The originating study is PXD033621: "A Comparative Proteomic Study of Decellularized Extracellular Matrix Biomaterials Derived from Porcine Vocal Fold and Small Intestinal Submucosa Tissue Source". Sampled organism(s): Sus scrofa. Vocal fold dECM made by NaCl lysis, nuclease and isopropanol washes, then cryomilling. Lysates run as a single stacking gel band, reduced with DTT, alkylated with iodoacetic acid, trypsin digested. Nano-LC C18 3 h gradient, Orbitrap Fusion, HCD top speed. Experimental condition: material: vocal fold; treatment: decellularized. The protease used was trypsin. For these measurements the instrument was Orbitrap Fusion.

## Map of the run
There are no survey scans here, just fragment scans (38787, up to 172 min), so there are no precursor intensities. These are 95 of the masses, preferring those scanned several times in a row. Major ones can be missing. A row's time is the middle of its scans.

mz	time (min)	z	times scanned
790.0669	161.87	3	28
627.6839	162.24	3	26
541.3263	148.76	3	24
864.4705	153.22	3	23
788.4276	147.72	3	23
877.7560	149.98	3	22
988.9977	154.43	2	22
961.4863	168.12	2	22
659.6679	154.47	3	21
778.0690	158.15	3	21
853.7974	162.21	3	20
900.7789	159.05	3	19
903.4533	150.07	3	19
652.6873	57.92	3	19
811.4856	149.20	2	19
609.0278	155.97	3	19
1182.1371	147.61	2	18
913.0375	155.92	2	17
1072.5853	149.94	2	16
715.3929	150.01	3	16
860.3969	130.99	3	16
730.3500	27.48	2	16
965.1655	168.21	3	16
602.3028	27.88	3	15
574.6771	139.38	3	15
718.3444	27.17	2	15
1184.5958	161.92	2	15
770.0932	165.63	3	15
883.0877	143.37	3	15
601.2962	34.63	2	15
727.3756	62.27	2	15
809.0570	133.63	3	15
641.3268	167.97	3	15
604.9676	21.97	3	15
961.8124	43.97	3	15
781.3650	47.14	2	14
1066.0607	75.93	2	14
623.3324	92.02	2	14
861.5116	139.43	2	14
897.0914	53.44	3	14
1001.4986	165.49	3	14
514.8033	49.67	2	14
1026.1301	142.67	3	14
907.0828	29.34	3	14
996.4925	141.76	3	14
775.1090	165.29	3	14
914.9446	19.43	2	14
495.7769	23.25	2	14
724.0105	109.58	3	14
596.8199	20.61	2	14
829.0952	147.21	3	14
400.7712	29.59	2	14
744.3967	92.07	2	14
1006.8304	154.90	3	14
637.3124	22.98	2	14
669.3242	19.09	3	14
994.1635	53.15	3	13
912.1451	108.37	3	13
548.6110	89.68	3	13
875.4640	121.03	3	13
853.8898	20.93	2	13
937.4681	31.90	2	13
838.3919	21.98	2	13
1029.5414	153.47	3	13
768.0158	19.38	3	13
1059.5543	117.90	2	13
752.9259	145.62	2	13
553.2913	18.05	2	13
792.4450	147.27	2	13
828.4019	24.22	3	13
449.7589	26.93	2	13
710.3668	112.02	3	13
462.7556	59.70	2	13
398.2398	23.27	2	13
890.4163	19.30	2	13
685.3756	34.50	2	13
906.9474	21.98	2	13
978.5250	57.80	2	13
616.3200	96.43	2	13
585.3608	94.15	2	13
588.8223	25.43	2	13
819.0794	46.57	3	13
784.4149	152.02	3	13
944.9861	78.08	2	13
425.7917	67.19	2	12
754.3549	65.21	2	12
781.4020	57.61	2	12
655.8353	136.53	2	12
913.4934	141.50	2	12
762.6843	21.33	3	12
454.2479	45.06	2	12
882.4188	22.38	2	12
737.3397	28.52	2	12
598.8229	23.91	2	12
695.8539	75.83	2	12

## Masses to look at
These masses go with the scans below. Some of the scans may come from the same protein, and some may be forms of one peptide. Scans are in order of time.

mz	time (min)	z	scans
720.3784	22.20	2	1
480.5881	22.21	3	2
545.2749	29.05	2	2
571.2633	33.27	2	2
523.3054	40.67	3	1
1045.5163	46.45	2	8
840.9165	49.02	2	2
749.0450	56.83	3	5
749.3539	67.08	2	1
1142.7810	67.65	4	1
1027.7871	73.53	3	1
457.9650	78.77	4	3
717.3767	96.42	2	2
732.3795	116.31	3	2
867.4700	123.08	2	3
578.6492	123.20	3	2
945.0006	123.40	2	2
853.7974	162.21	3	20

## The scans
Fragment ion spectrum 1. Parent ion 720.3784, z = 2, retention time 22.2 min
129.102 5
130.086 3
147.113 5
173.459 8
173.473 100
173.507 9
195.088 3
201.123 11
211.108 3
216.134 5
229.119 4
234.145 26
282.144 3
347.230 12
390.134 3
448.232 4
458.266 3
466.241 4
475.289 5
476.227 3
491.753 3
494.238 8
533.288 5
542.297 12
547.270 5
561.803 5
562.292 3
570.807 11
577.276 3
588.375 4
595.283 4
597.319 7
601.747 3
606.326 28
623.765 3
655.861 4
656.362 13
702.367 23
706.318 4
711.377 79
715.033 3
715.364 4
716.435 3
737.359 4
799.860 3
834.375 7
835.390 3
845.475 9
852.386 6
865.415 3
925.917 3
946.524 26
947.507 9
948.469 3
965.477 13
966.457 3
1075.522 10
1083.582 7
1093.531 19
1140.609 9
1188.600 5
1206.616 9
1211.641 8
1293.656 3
Peptide candidates:
1) EVAGHTEQLQISK (99%)
From: Keratin, type I cytoskeletal 19 (KRT15, A0A8D0PSM8) (or a close relative)
Peak assignments: y1 = 147.113 | y2 = 234.145 | y3 = 347.230 | y4 = 475.289 | y5 = 588.375 | y6 = 716.435 | y7 = 845.475 | y8 = 946.524 | y9 = 1083.582 | y9++ = 542.297 | y10 = 1140.609 | y10++ = 570.807 | y11 = 1211.641 | y11++ = 606.326 | y12++ = 655.861 | b2 = 229.119 | b5 = 494.238 | b6 = 595.283 | b8 = 852.386 | b9 = 965.477 | b10 = 1093.531 | b10++ = 547.270 | b11 = 1206.616 | b12 = 1293.656 | y1-H2O = 129.102 | y1-NH3 = 130.086 | y2-H2O = 216.134 | y4-NH3 = 458.266 | y9-H2O++ = 533.288 | y10-H2O++ = 561.803 | y10-NH3++ = 562.292 | y11-H2O++ = 597.319 | b2-H2O = 211.108 | b3-H2O = 282.144 | b5-H2O = 476.227 | b6-H2O = 577.276 | b7-H2O = 706.318 | b8-H2O = 834.375 | b10-H2O = 1075.522 | b11-H2O = 1188.600 | a2 = 201.123 | a5 = 466.241 | parent-H2O++ = 711.377 | int. GH = 195.088

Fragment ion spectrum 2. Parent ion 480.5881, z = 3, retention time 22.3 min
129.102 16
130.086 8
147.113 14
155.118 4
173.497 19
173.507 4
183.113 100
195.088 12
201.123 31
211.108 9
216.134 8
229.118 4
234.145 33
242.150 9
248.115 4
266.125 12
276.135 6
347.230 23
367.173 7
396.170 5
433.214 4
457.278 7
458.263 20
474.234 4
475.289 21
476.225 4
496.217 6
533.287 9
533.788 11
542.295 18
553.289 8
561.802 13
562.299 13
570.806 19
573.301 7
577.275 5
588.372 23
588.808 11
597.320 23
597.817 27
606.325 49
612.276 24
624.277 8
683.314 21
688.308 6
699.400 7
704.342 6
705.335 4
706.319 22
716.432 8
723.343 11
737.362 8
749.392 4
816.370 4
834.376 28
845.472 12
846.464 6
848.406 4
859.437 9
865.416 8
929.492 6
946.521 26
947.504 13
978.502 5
Same neutral mass as scan 1, at another charge and at about the same time. Shared peaks include scan 1's y4, y5, y6, y7, y8, y9++, y10++ and y11++.
Peptide candidates:
1) EVAGHTEQLQISK (99%)
From: Keratin, type I cytoskeletal 19 (KRT15, A0A8D0PSM8) (or a close relative)
Peak assignments: y1 = 147.113 | y2 = 234.145 | y3 = 347.230 | y4 = 475.289 | y5 = 588.372 | y6 = 716.432 | y7 = 845.472 | y8 = 946.521 | y9++ = 542.295 | y10++ = 570.806 | y11++ = 606.325 | b2 = 229.118 | y1-H2O = 129.102 | y1-NH3 = 130.086 | y2-H2O = 216.134 | y4-H2O = 457.278 | y4-NH3 = 458.263 | y6-NH3 = 699.400 | y8-NH3 = 929.492 | y9-H2O++ = 533.287 | y9-NH3++ = 533.788 | y10-H2O++ = 561.802 | y11-H2O++ = 597.320 | y11-NH3++ = 597.817 | b2-H2O = 211.108 | b5-H2O = 476.225 | b6-H2O = 577.275 | b7-H2O = 706.319 | b8-H2O = 834.376 | b9-H2O++ = 474.234 | a2 = 201.123 | int. GH = 195.088 | int. QL = 242.150 | int. AGH = 266.125 | int. AGHT = 367.173 | int. HTEQ = 496.217 | y10-H2O++ M+1 = 562.299

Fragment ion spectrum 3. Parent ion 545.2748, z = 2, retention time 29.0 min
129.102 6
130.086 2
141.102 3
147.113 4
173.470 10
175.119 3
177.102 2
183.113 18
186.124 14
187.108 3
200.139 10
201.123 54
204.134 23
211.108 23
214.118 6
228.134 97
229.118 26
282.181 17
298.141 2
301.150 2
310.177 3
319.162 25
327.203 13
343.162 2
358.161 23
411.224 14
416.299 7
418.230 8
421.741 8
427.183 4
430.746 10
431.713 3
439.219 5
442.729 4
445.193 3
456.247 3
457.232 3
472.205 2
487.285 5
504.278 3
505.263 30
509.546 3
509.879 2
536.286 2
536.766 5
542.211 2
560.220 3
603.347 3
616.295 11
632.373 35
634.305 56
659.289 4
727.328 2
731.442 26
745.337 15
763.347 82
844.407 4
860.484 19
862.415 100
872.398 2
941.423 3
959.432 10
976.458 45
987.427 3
Peptide candidates:
1) INVEESVDGK (99%)
From: Keratin, type I cytoskeletal 19 (KRT15, A0A8D0PSM8) (or a close relative)
Peak assignments: y1 = 147.113 | y2 = 204.134 | y3 = 319.162 | y4 = 418.230 | y5 = 505.263 | y6 = 634.305 | y7 = 763.347 | y8 = 862.415 | y8++ = 431.713 | y9 = 976.458 | b2 = 228.134 | b3 = 327.203 | b4 = 456.247 | y1-H2O = 129.102 | y1-NH3 = 130.086 | y2-H2O = 186.124 | y2-NH3 = 187.108 | y3-H2O = 301.150 | y6-H2O = 616.295 | y7-H2O = 745.337 | y8-H2O = 844.407 | y9-NH3 = 959.432 | b2-NH3 = 211.108 | b3-NH3 = 310.177 | b4-NH3 = 439.219 | a2 = 200.139 | parent-NH3++ = 536.766 | int. VE-CO = 201.123 | int. NV = 214.118 | int. VE = 229.118 | int. NVE = 343.162 | int. VEE = 358.161 | int. VEES = 445.193 | int. NVEE = 472.205

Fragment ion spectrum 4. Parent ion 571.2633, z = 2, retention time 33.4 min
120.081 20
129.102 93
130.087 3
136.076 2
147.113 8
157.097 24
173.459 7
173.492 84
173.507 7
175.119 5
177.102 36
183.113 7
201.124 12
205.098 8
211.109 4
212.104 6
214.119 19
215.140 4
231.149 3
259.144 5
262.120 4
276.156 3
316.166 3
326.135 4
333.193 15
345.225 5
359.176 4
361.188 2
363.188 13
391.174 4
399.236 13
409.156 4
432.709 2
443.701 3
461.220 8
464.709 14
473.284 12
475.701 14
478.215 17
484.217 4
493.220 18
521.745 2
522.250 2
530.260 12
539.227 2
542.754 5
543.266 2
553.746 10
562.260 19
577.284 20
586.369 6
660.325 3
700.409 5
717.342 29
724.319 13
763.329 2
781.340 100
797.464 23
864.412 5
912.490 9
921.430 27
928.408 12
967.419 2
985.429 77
Peptide candidates:
1) GVGFGM(ox)VDSEK (99%)
From: Calsequestrin (CASQ1, A0A8D0QQ55)
Peak assignments: y1 = 147.113 | y2 = 276.156 | y3 = 363.188 | y4 = 478.215 | y5 = 577.284 | y6 = 724.319 | y7 = 781.340 | y7++ = 391.174 | y8 = 928.408 | y8++ = 464.709 | y9 = 985.429 | y9++ = 493.220 | y10++ = 542.754 | b2 = 157.097 | b3 = 214.119 | b4 = 361.188 | y1-NH3 = 130.087 | y6-CH4SO = 660.325 | y7-CH4SO = 717.342 | y7-H2O = 763.329 | y7-CH4SO++ = 359.176 | y8-CH4SO = 864.412 | y8-CH4SO++ = 432.709 | y9-CH4SO = 921.430 | y9-H2O = 967.419 | y9-CH4SO++ = 461.220 | y9-H2O++ = 484.217 | a2 = 129.102 | a4 = 333.193 | parent-H2O++ = 562.260 | int. GF-CO = 177.102 | int. GF = 205.098 | int. GFG = 262.120 | int. GFGM(ox) = 409.156 | Imm-F = 120.081

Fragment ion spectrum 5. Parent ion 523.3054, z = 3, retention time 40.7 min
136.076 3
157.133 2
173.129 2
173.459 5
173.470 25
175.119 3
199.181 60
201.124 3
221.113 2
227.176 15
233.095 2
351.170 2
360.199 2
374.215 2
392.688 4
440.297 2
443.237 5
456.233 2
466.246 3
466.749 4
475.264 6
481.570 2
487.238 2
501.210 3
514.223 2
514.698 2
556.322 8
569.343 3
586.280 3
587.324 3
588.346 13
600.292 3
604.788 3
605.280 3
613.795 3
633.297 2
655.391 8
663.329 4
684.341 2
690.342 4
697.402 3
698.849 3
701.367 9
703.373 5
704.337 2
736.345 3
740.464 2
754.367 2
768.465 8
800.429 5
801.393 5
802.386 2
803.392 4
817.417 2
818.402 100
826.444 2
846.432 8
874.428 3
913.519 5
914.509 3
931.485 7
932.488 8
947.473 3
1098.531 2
Peptide candidates:
1) RTGQIVLVNNIQGR (90%)
From: Dehydrogenase/reductase SDR family member 7C (DHRS7C, A0A8W4FF55)
Peak assignments: y1 = 175.119 | y3 = 360.199 | y5 = 587.324 | y6 = 701.367 | y7 = 800.429 | y8 = 913.519 | b4 = 443.237 | b5 = 556.322 | b6 = 655.391 | b7 = 768.465 | b13++ = 697.402 | y6-NH3 = 684.341

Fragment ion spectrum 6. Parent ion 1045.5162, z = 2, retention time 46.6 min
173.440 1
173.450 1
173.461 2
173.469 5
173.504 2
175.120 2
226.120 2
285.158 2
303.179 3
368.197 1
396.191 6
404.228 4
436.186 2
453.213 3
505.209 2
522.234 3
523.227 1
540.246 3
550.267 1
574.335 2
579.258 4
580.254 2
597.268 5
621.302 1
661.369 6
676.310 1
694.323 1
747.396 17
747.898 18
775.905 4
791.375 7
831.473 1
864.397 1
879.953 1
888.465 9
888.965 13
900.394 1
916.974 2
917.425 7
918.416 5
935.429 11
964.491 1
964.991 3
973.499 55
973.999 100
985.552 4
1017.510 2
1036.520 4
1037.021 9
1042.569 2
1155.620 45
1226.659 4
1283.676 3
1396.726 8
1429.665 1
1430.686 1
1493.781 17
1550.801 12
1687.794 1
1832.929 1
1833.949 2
Peptide candidates: no peptide assigned

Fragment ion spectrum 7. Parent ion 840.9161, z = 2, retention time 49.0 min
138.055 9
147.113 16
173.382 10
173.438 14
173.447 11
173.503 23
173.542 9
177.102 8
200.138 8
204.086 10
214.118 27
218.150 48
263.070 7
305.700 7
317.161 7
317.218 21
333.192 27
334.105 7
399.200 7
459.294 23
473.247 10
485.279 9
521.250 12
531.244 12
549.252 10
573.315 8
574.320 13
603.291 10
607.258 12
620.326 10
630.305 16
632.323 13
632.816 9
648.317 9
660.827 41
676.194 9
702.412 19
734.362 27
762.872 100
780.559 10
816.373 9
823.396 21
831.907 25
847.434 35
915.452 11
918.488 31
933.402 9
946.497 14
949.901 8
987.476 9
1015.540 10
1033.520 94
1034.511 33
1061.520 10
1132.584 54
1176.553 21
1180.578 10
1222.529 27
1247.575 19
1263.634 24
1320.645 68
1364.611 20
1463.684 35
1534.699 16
Relative to scan 4, this peptide measures about 539.31 Da heavier. Shared peaks include scan 4's b3 and y1. Shifted by that mass, divided by the ion's charge: that scan's y6 to 1263.634 (y12 here), y7 to 1320.645 (y13 here), y7++ to 660.827 (y13++ here), y8++ to 734.362 (y14++ here), y9++ to 762.872 (y15++ here).
Peptide candidates:
1) GVGFGMVDSEKDAAVAK (99%)
From: Calsequestrin (CASQ1, A0A8D0QQ55)
Peak assignments: y1 = 147.113 | y2 = 218.150 | y3 = 317.218 | y5 = 459.294 | y6 = 574.320 | y7 = 702.412 | y9 = 918.488 | y10 = 1033.520 | y11 = 1132.584 | y12 = 1263.634 | y12++ = 632.323 | y13 = 1320.645 | y13++ = 660.827 | y14++ = 734.362 | y15++ = 762.872 | b3 = 214.118 | b6 = 549.252 | b7 = 648.317 | b12 = 1222.529 | b14 = 1364.611 | b15 = 1463.684 | y2-H2O = 200.138 | b6-H2O = 531.244 | b7-H2O = 630.305 | a7 = 620.326 | parent-H2O++ = 831.907

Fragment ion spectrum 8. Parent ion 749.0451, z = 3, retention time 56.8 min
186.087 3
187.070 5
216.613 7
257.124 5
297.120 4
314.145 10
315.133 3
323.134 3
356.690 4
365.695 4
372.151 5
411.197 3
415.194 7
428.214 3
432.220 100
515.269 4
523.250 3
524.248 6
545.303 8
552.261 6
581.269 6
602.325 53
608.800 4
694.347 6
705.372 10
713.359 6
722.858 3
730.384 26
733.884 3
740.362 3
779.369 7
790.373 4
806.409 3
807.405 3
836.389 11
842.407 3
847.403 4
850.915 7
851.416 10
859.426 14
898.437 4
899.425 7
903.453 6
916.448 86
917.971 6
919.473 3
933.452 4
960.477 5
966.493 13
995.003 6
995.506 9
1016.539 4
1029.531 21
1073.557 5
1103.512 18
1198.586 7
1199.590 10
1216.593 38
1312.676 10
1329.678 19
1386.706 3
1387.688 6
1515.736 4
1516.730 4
Peptide candidates: no confident match

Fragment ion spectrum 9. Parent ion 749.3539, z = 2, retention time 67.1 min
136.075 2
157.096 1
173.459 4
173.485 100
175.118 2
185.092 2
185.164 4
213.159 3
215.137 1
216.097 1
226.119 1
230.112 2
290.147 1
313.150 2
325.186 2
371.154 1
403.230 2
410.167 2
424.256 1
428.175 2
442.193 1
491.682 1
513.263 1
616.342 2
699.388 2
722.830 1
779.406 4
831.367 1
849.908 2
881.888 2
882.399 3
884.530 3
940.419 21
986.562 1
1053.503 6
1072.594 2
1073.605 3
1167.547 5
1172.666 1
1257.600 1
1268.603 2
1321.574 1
Peptide candidates:
1) GATTNIC(cm)YNVLDR (99%)
From: Propionate--CoA ligase (ACSS2, A0A8D1WY44)
Peak assignments: y1 = 175.118 | y2 = 290.147 | y3 = 403.230 | y5 = 616.342 | y6 = 779.406 | y7 = 940.419 | y8 = 1053.503 | y9 = 1167.547 | y10 = 1268.603 | b3 = 230.112 | b4-H2O = 313.150 | b5-NH3 = 428.175 | Imm-Y = 136.075

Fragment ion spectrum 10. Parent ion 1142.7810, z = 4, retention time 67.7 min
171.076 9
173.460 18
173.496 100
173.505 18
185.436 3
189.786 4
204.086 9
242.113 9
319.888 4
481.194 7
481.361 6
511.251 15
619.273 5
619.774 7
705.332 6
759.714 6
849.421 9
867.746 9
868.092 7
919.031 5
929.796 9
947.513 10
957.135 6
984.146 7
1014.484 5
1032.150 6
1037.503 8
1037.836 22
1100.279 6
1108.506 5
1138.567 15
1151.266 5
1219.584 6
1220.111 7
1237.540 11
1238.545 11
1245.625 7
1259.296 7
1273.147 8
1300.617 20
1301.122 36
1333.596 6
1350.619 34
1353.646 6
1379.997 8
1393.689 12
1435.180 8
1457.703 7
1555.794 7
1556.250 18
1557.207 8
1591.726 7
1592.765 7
Peptide candidates: unknown

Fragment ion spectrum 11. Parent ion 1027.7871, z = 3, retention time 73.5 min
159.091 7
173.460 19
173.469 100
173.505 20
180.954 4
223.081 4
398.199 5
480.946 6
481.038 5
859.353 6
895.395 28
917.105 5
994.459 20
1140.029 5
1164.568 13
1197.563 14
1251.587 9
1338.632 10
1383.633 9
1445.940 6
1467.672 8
Peptide candidates:
1) WEENEN(deam)GRC(cm)PQLVESSGLVNEQYEGR (85%)
From: Polymeric immunoglobulin receptor (Q9N2H7)
Peak assignments: y7 = 895.395 | y8 = 994.459 | y10 = 1164.568 | y11 = 1251.587 | y12 = 1338.632 | y13 = 1467.672 | y20++ = 1140.029 | y21++ = 1197.563 | y24++ = 1383.633 | Imm-W = 159.091

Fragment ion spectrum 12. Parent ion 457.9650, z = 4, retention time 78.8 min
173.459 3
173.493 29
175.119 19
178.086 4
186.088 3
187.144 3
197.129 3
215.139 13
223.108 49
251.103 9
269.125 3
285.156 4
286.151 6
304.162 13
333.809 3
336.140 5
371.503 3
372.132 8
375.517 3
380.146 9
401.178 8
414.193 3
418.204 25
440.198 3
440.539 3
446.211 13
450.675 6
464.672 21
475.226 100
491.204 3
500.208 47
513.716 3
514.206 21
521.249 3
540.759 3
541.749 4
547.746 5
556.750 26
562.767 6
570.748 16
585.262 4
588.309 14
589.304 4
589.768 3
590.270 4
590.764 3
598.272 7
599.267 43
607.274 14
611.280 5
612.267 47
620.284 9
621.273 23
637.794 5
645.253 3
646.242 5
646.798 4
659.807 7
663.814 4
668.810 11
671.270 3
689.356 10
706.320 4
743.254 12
Peptide candidates:
1) GNLEPEEPC(cm)VPATATSR (90%)
From: Uncharacterized protein (A0A8D0Z177)
Peak assignments: y1 = 175.119 | y12++ = 659.807 | b3 = 285.156 | b4 = 414.193 | y6-H2O = 588.309 | y6-NH3 = 589.304

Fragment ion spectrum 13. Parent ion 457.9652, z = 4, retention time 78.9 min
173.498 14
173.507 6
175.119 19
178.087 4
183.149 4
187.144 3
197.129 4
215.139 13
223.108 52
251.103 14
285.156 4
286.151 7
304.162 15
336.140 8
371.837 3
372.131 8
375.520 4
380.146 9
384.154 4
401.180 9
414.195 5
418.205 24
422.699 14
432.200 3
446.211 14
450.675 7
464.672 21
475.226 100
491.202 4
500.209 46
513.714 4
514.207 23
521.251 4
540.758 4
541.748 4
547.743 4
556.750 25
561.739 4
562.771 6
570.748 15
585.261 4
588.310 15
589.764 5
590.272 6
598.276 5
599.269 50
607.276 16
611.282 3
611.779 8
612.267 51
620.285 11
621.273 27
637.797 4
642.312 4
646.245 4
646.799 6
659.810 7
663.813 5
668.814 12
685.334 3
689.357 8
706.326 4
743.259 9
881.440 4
Peptide candidates:
1) GNLEPEEPC(cm)VPATATSR (45%)
From: Uncharacterized protein (A0A8D0Z177), if the peptide is right
Peak assignments: y1 = 175.119 | y12++ = 659.810 | b3 = 285.156 | b4 = 414.195 | y6-H2O = 588.310

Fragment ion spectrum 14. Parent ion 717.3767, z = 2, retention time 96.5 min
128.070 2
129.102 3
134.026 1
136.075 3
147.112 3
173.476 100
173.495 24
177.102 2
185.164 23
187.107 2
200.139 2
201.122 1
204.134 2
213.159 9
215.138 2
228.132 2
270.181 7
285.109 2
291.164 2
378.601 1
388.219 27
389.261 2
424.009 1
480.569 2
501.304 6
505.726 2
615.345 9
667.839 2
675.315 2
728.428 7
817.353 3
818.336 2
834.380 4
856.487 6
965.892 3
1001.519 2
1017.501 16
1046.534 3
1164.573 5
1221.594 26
Peptide candidates:
1) VLGFC(cm)QLNLPSGK (99%)
From: Sodium/potassium-transporting ATPase subunit alpha-2 (ATP1A2, D2WKD8)
Peak assignments: y1 = 147.112 | y2 = 204.134 | y3 = 291.164 | y4 = 388.219 | y5 = 501.304 | y6 = 615.345 | y7 = 728.428 | y8 = 856.487 | y9 = 1017.501 | y10 = 1164.573 | y11 = 1221.594 | y12++ = 667.839 | b2 = 213.159 | b3 = 270.181 | b9 = 1046.534 | y1-H2O = 129.102 | y2-NH3 = 187.107 | a2 = 185.164 | int. LN-CO = 200.139 | int. LN = 228.132

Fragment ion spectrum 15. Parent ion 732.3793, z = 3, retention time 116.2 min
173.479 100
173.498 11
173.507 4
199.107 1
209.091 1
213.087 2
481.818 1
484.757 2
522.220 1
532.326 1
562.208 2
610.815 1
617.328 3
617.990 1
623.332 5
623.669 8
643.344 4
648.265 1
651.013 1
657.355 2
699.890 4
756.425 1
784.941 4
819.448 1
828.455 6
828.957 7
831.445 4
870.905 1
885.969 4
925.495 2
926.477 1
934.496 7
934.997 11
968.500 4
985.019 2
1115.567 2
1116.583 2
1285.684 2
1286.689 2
Peptide candidates:
1) EPTPDSGLLGLFHGQNPLFR (99%)
From: Isochorismatase domain containing 2 (ISOC2, A0A5G2QW66)
Peak assignments: y4 = 532.326 | y7 = 831.445 | y8 = 968.500 | y8++ = 484.757 | y9 = 1115.567 | y11 = 1285.684 | y11++ = 643.344 | y12++ = 699.890 | y13++ = 756.425 | y14++ = 784.941 | y15++ = 828.455 | y16++ = 885.969 | y17++ = 934.496 | y17+++ = 623.332 | y18++ = 985.019 | y15-H2O++ = 819.448 | y17-H2O++ = 925.495 | b2-H2O = 209.091 | b5-H2O = 522.220 | a2 = 199.107 | y17+++ M+1 = 623.669 | y15++ M+1 = 828.957 | y17++ M+1 = 934.997 | y11 M+1 = 1286.689

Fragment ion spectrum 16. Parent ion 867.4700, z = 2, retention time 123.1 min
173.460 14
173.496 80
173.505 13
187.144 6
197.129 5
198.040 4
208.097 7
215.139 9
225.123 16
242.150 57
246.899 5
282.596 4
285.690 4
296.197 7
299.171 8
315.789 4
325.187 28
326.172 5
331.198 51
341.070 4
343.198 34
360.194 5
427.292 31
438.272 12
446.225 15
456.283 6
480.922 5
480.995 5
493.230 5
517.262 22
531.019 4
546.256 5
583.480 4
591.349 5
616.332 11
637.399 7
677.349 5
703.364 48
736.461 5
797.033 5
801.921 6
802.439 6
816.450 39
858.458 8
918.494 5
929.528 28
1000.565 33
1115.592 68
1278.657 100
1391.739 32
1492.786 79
Peptide candidates:
1) LQTLYDALISVADPSK (99%)
From: Dehydrogenase/reductase SDR family member 7C (DHRS7C, A0A8W4FF55)
Peak assignments: y3 = 331.198 | y4 = 446.225 | y5 = 517.262 | y6 = 616.332 | y7 = 703.364 | y8 = 816.450 | y9 = 929.528 | y10 = 1000.565 | y11 = 1115.592 | y12 = 1278.657 | y13 = 1391.739 | y14 = 1492.786 | b2 = 242.150 | b3 = 343.198 | b4 = 456.283 | b8 = 918.494 | y15-H2O++ = 801.921 | b2-NH3 = 225.123 | b3-H2O = 325.187 | b3-NH3 = 326.172 | b4-H2O = 438.272 | parent-H2O++ = 858.458 | int. TL-CO = 187.144 | int. TL-H2O = 197.129 | int. TL = 215.139 | int. TLYD = 493.230

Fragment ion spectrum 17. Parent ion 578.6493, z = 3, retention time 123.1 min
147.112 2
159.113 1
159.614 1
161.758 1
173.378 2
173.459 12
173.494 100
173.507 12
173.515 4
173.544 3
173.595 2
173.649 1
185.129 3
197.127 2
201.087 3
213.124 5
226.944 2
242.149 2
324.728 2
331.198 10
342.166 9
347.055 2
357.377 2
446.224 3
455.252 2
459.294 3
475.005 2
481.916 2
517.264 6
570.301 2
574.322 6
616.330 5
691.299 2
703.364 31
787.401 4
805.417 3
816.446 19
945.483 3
The same neutral mass as scan 16, at another charge and at about the same time. Shared peaks include scan 16's b2, y3, y4, y5, y6, y7 and y8.
Peptide candidates:
1) LQTLYDALISVADPSK (99%)
From: Dehydrogenase/reductase SDR family member 7C (DHRS7C, A0A8W4FF55)
Peak assignments: y1 = 147.112 | y3 = 331.198 | y4 = 446.224 | y5 = 517.264 | y6 = 616.330 | y7 = 703.364 | y8 = 816.446 | b2 = 242.149 | b7 = 805.417 | b7-H2O = 787.401

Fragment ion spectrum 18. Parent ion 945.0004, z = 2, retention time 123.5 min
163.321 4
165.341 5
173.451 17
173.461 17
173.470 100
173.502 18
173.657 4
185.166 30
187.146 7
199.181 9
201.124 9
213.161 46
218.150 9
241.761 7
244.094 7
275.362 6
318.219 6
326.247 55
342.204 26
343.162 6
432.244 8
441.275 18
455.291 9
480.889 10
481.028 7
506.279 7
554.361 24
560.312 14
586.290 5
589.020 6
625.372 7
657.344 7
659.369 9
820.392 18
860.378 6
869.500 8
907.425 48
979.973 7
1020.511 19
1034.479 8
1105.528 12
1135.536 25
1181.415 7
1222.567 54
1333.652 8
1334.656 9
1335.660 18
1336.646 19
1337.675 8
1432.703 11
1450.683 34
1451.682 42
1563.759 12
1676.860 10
Peptide candidates:
1) LVLLDLSDISC(cm)VQDVAK (99%)
From: Dehydrogenase/reductase SDR family member 7C (DHRS7C, A0A8W4FF55)
Peak assignments: y2 = 218.150 | y4 = 432.244 | y5 = 560.312 | y6 = 659.369 | y7 = 820.392 | y8 = 907.425 | y9 = 1020.511 | y10 = 1135.536 | y11 = 1222.567 | y12 = 1335.660 | y13 = 1450.683 | y14 = 1563.759 | y15 = 1676.860 | b2 = 213.161 | b3 = 326.247 | b5 = 554.361 | b8 = 869.500 | y2-NH3 = 201.124 | a2 = 185.166 | int. QD = 244.094 | int. LLD = 342.204 | int. VQD = 343.162 | int. VLLD = 441.275 | int. LLDL = 455.291 | y13 M+1 = 1451.682

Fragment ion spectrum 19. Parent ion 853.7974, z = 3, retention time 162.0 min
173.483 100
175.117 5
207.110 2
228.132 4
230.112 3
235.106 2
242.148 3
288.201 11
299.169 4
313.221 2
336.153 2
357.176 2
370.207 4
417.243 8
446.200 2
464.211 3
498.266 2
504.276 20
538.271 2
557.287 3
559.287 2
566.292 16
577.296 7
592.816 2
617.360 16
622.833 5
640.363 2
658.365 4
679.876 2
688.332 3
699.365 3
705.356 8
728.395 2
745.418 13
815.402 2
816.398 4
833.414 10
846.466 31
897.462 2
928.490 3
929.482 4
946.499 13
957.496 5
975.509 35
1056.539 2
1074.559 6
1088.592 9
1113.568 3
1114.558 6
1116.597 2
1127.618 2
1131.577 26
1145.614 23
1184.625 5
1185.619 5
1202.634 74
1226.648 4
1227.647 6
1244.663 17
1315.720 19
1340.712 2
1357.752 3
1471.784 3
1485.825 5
Peptide candidates:
1) YATQLQQIQGLIGGLETQLSELR (99%)
From: Keratin, type I cytoskeletal 19 (KRT15, A0A8D0PSM8) (or a close relative)
Peak assignments: y1 = 175.117 | y2 = 288.201 | y3 = 417.243 | y4 = 504.276 | y5 = 617.360 | y6 = 745.418 | y7 = 846.466 | y8 = 975.509 | y9 = 1088.592 | y10 = 1145.614 | y11 = 1202.634 | y12 = 1315.720 | y12++ = 658.365 | y14 = 1485.825 | b2 = 235.106 | b3 = 336.153 | b4 = 464.211 | b5 = 577.296 | b6 = 705.356 | b7 = 833.414 | b8 = 946.499 | b9 = 1074.559 | b10 = 1131.577 | b11 = 1244.663 | b12 = 1357.752 | b14 = 1471.784 | y6-NH3 = 728.395 | y8-H2O = 957.496 | y11-H2O = 1184.625 | y11-NH3 = 1185.619 | y11-H2O++ = 592.816 | b4-H2O = 446.200 | b5-H2O = 559.287 | b6-NH3 = 688.332 | b7-H2O = 815.402 | b8-H2O = 928.490 | b9-H2O = 1056.539 | b10-H2O = 1113.568 | b10-NH3 = 1114.558 | b11-H2O = 1226.648 | b11-NH3 = 1227.647 | b12-NH3 = 1340.712 | a2 = 207.110 | int. IGG = 228.132 | int. TQ = 230.112 | int. QL = 242.148 | int. IQG = 299.169 | int. GGLE = 357.176 | int. QLQ = 370.207 | int. QLQQ = 498.266

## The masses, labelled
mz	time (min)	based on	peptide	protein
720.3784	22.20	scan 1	EVAGHTEQLQISK	KRT15 (or a close relative)
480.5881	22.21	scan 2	EVAGHTEQLQISK	KRT15 (or a close relative)
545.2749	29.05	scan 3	INVEESVDGK	KRT15 (or a close relative)
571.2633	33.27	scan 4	GVGFGM(ox)VDSEK	CASQ1
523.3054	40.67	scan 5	RTGQIVLVNNIQGR	DHRS7C
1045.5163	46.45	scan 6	unknown	-
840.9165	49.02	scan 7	GVGFGMVDSEKDAAVAK	CASQ1
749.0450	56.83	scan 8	unknown	-
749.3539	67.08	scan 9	GATTNIC(cm)YNVLDR	ACSS2
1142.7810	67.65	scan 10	unknown	-
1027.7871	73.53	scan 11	WEENEN(deam)GRC(cm)PQLVESSGLVNEQYEGR	Polymeric immunoglobulin receptor (Q9N2H7)
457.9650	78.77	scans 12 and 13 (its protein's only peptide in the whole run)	GNLEPEEPC(cm)VPATATSR	Uncharacterized protein (A0A8D0Z177) (rests on one peptide)
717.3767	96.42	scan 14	VLGFC(cm)QLNLPSGK	ATP1A2
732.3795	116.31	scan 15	EPTPDSGLLGLFHGQNPLFR	ISOC2
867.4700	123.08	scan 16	LQTLYDALISVADPSK	DHRS7C
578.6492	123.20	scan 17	LQTLYDALISVADPSK	DHRS7C
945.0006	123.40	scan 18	LVLLDLSDISC(cm)VQDVAK	DHRS7C
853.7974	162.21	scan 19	YATQLQQIQGLIGGLETQLSELR	KRT15 (or a close relative)

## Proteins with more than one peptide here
- Scans 1, 2, 3 and 19: 3 peptides of Keratin, type I cytoskeletal 19 (KRT15, A0A8D0PSM8). These scans cover residues 321-333, 390-412 and 469-478 of its 487 residues.
- Scans 4 and 7: 2 peptides of Calsequestrin (CASQ1, A0A8D0QQ55). These scans cover residues 103-119 of its 463 residues.
- Scans 5, 16, 17 and 18: 3 peptides of Dehydrogenase/reductase SDR family member 7C (DHRS7C, A0A8W4FF55). These scans cover residues 84-99, 105-121 and 179-192 of its 321 residues.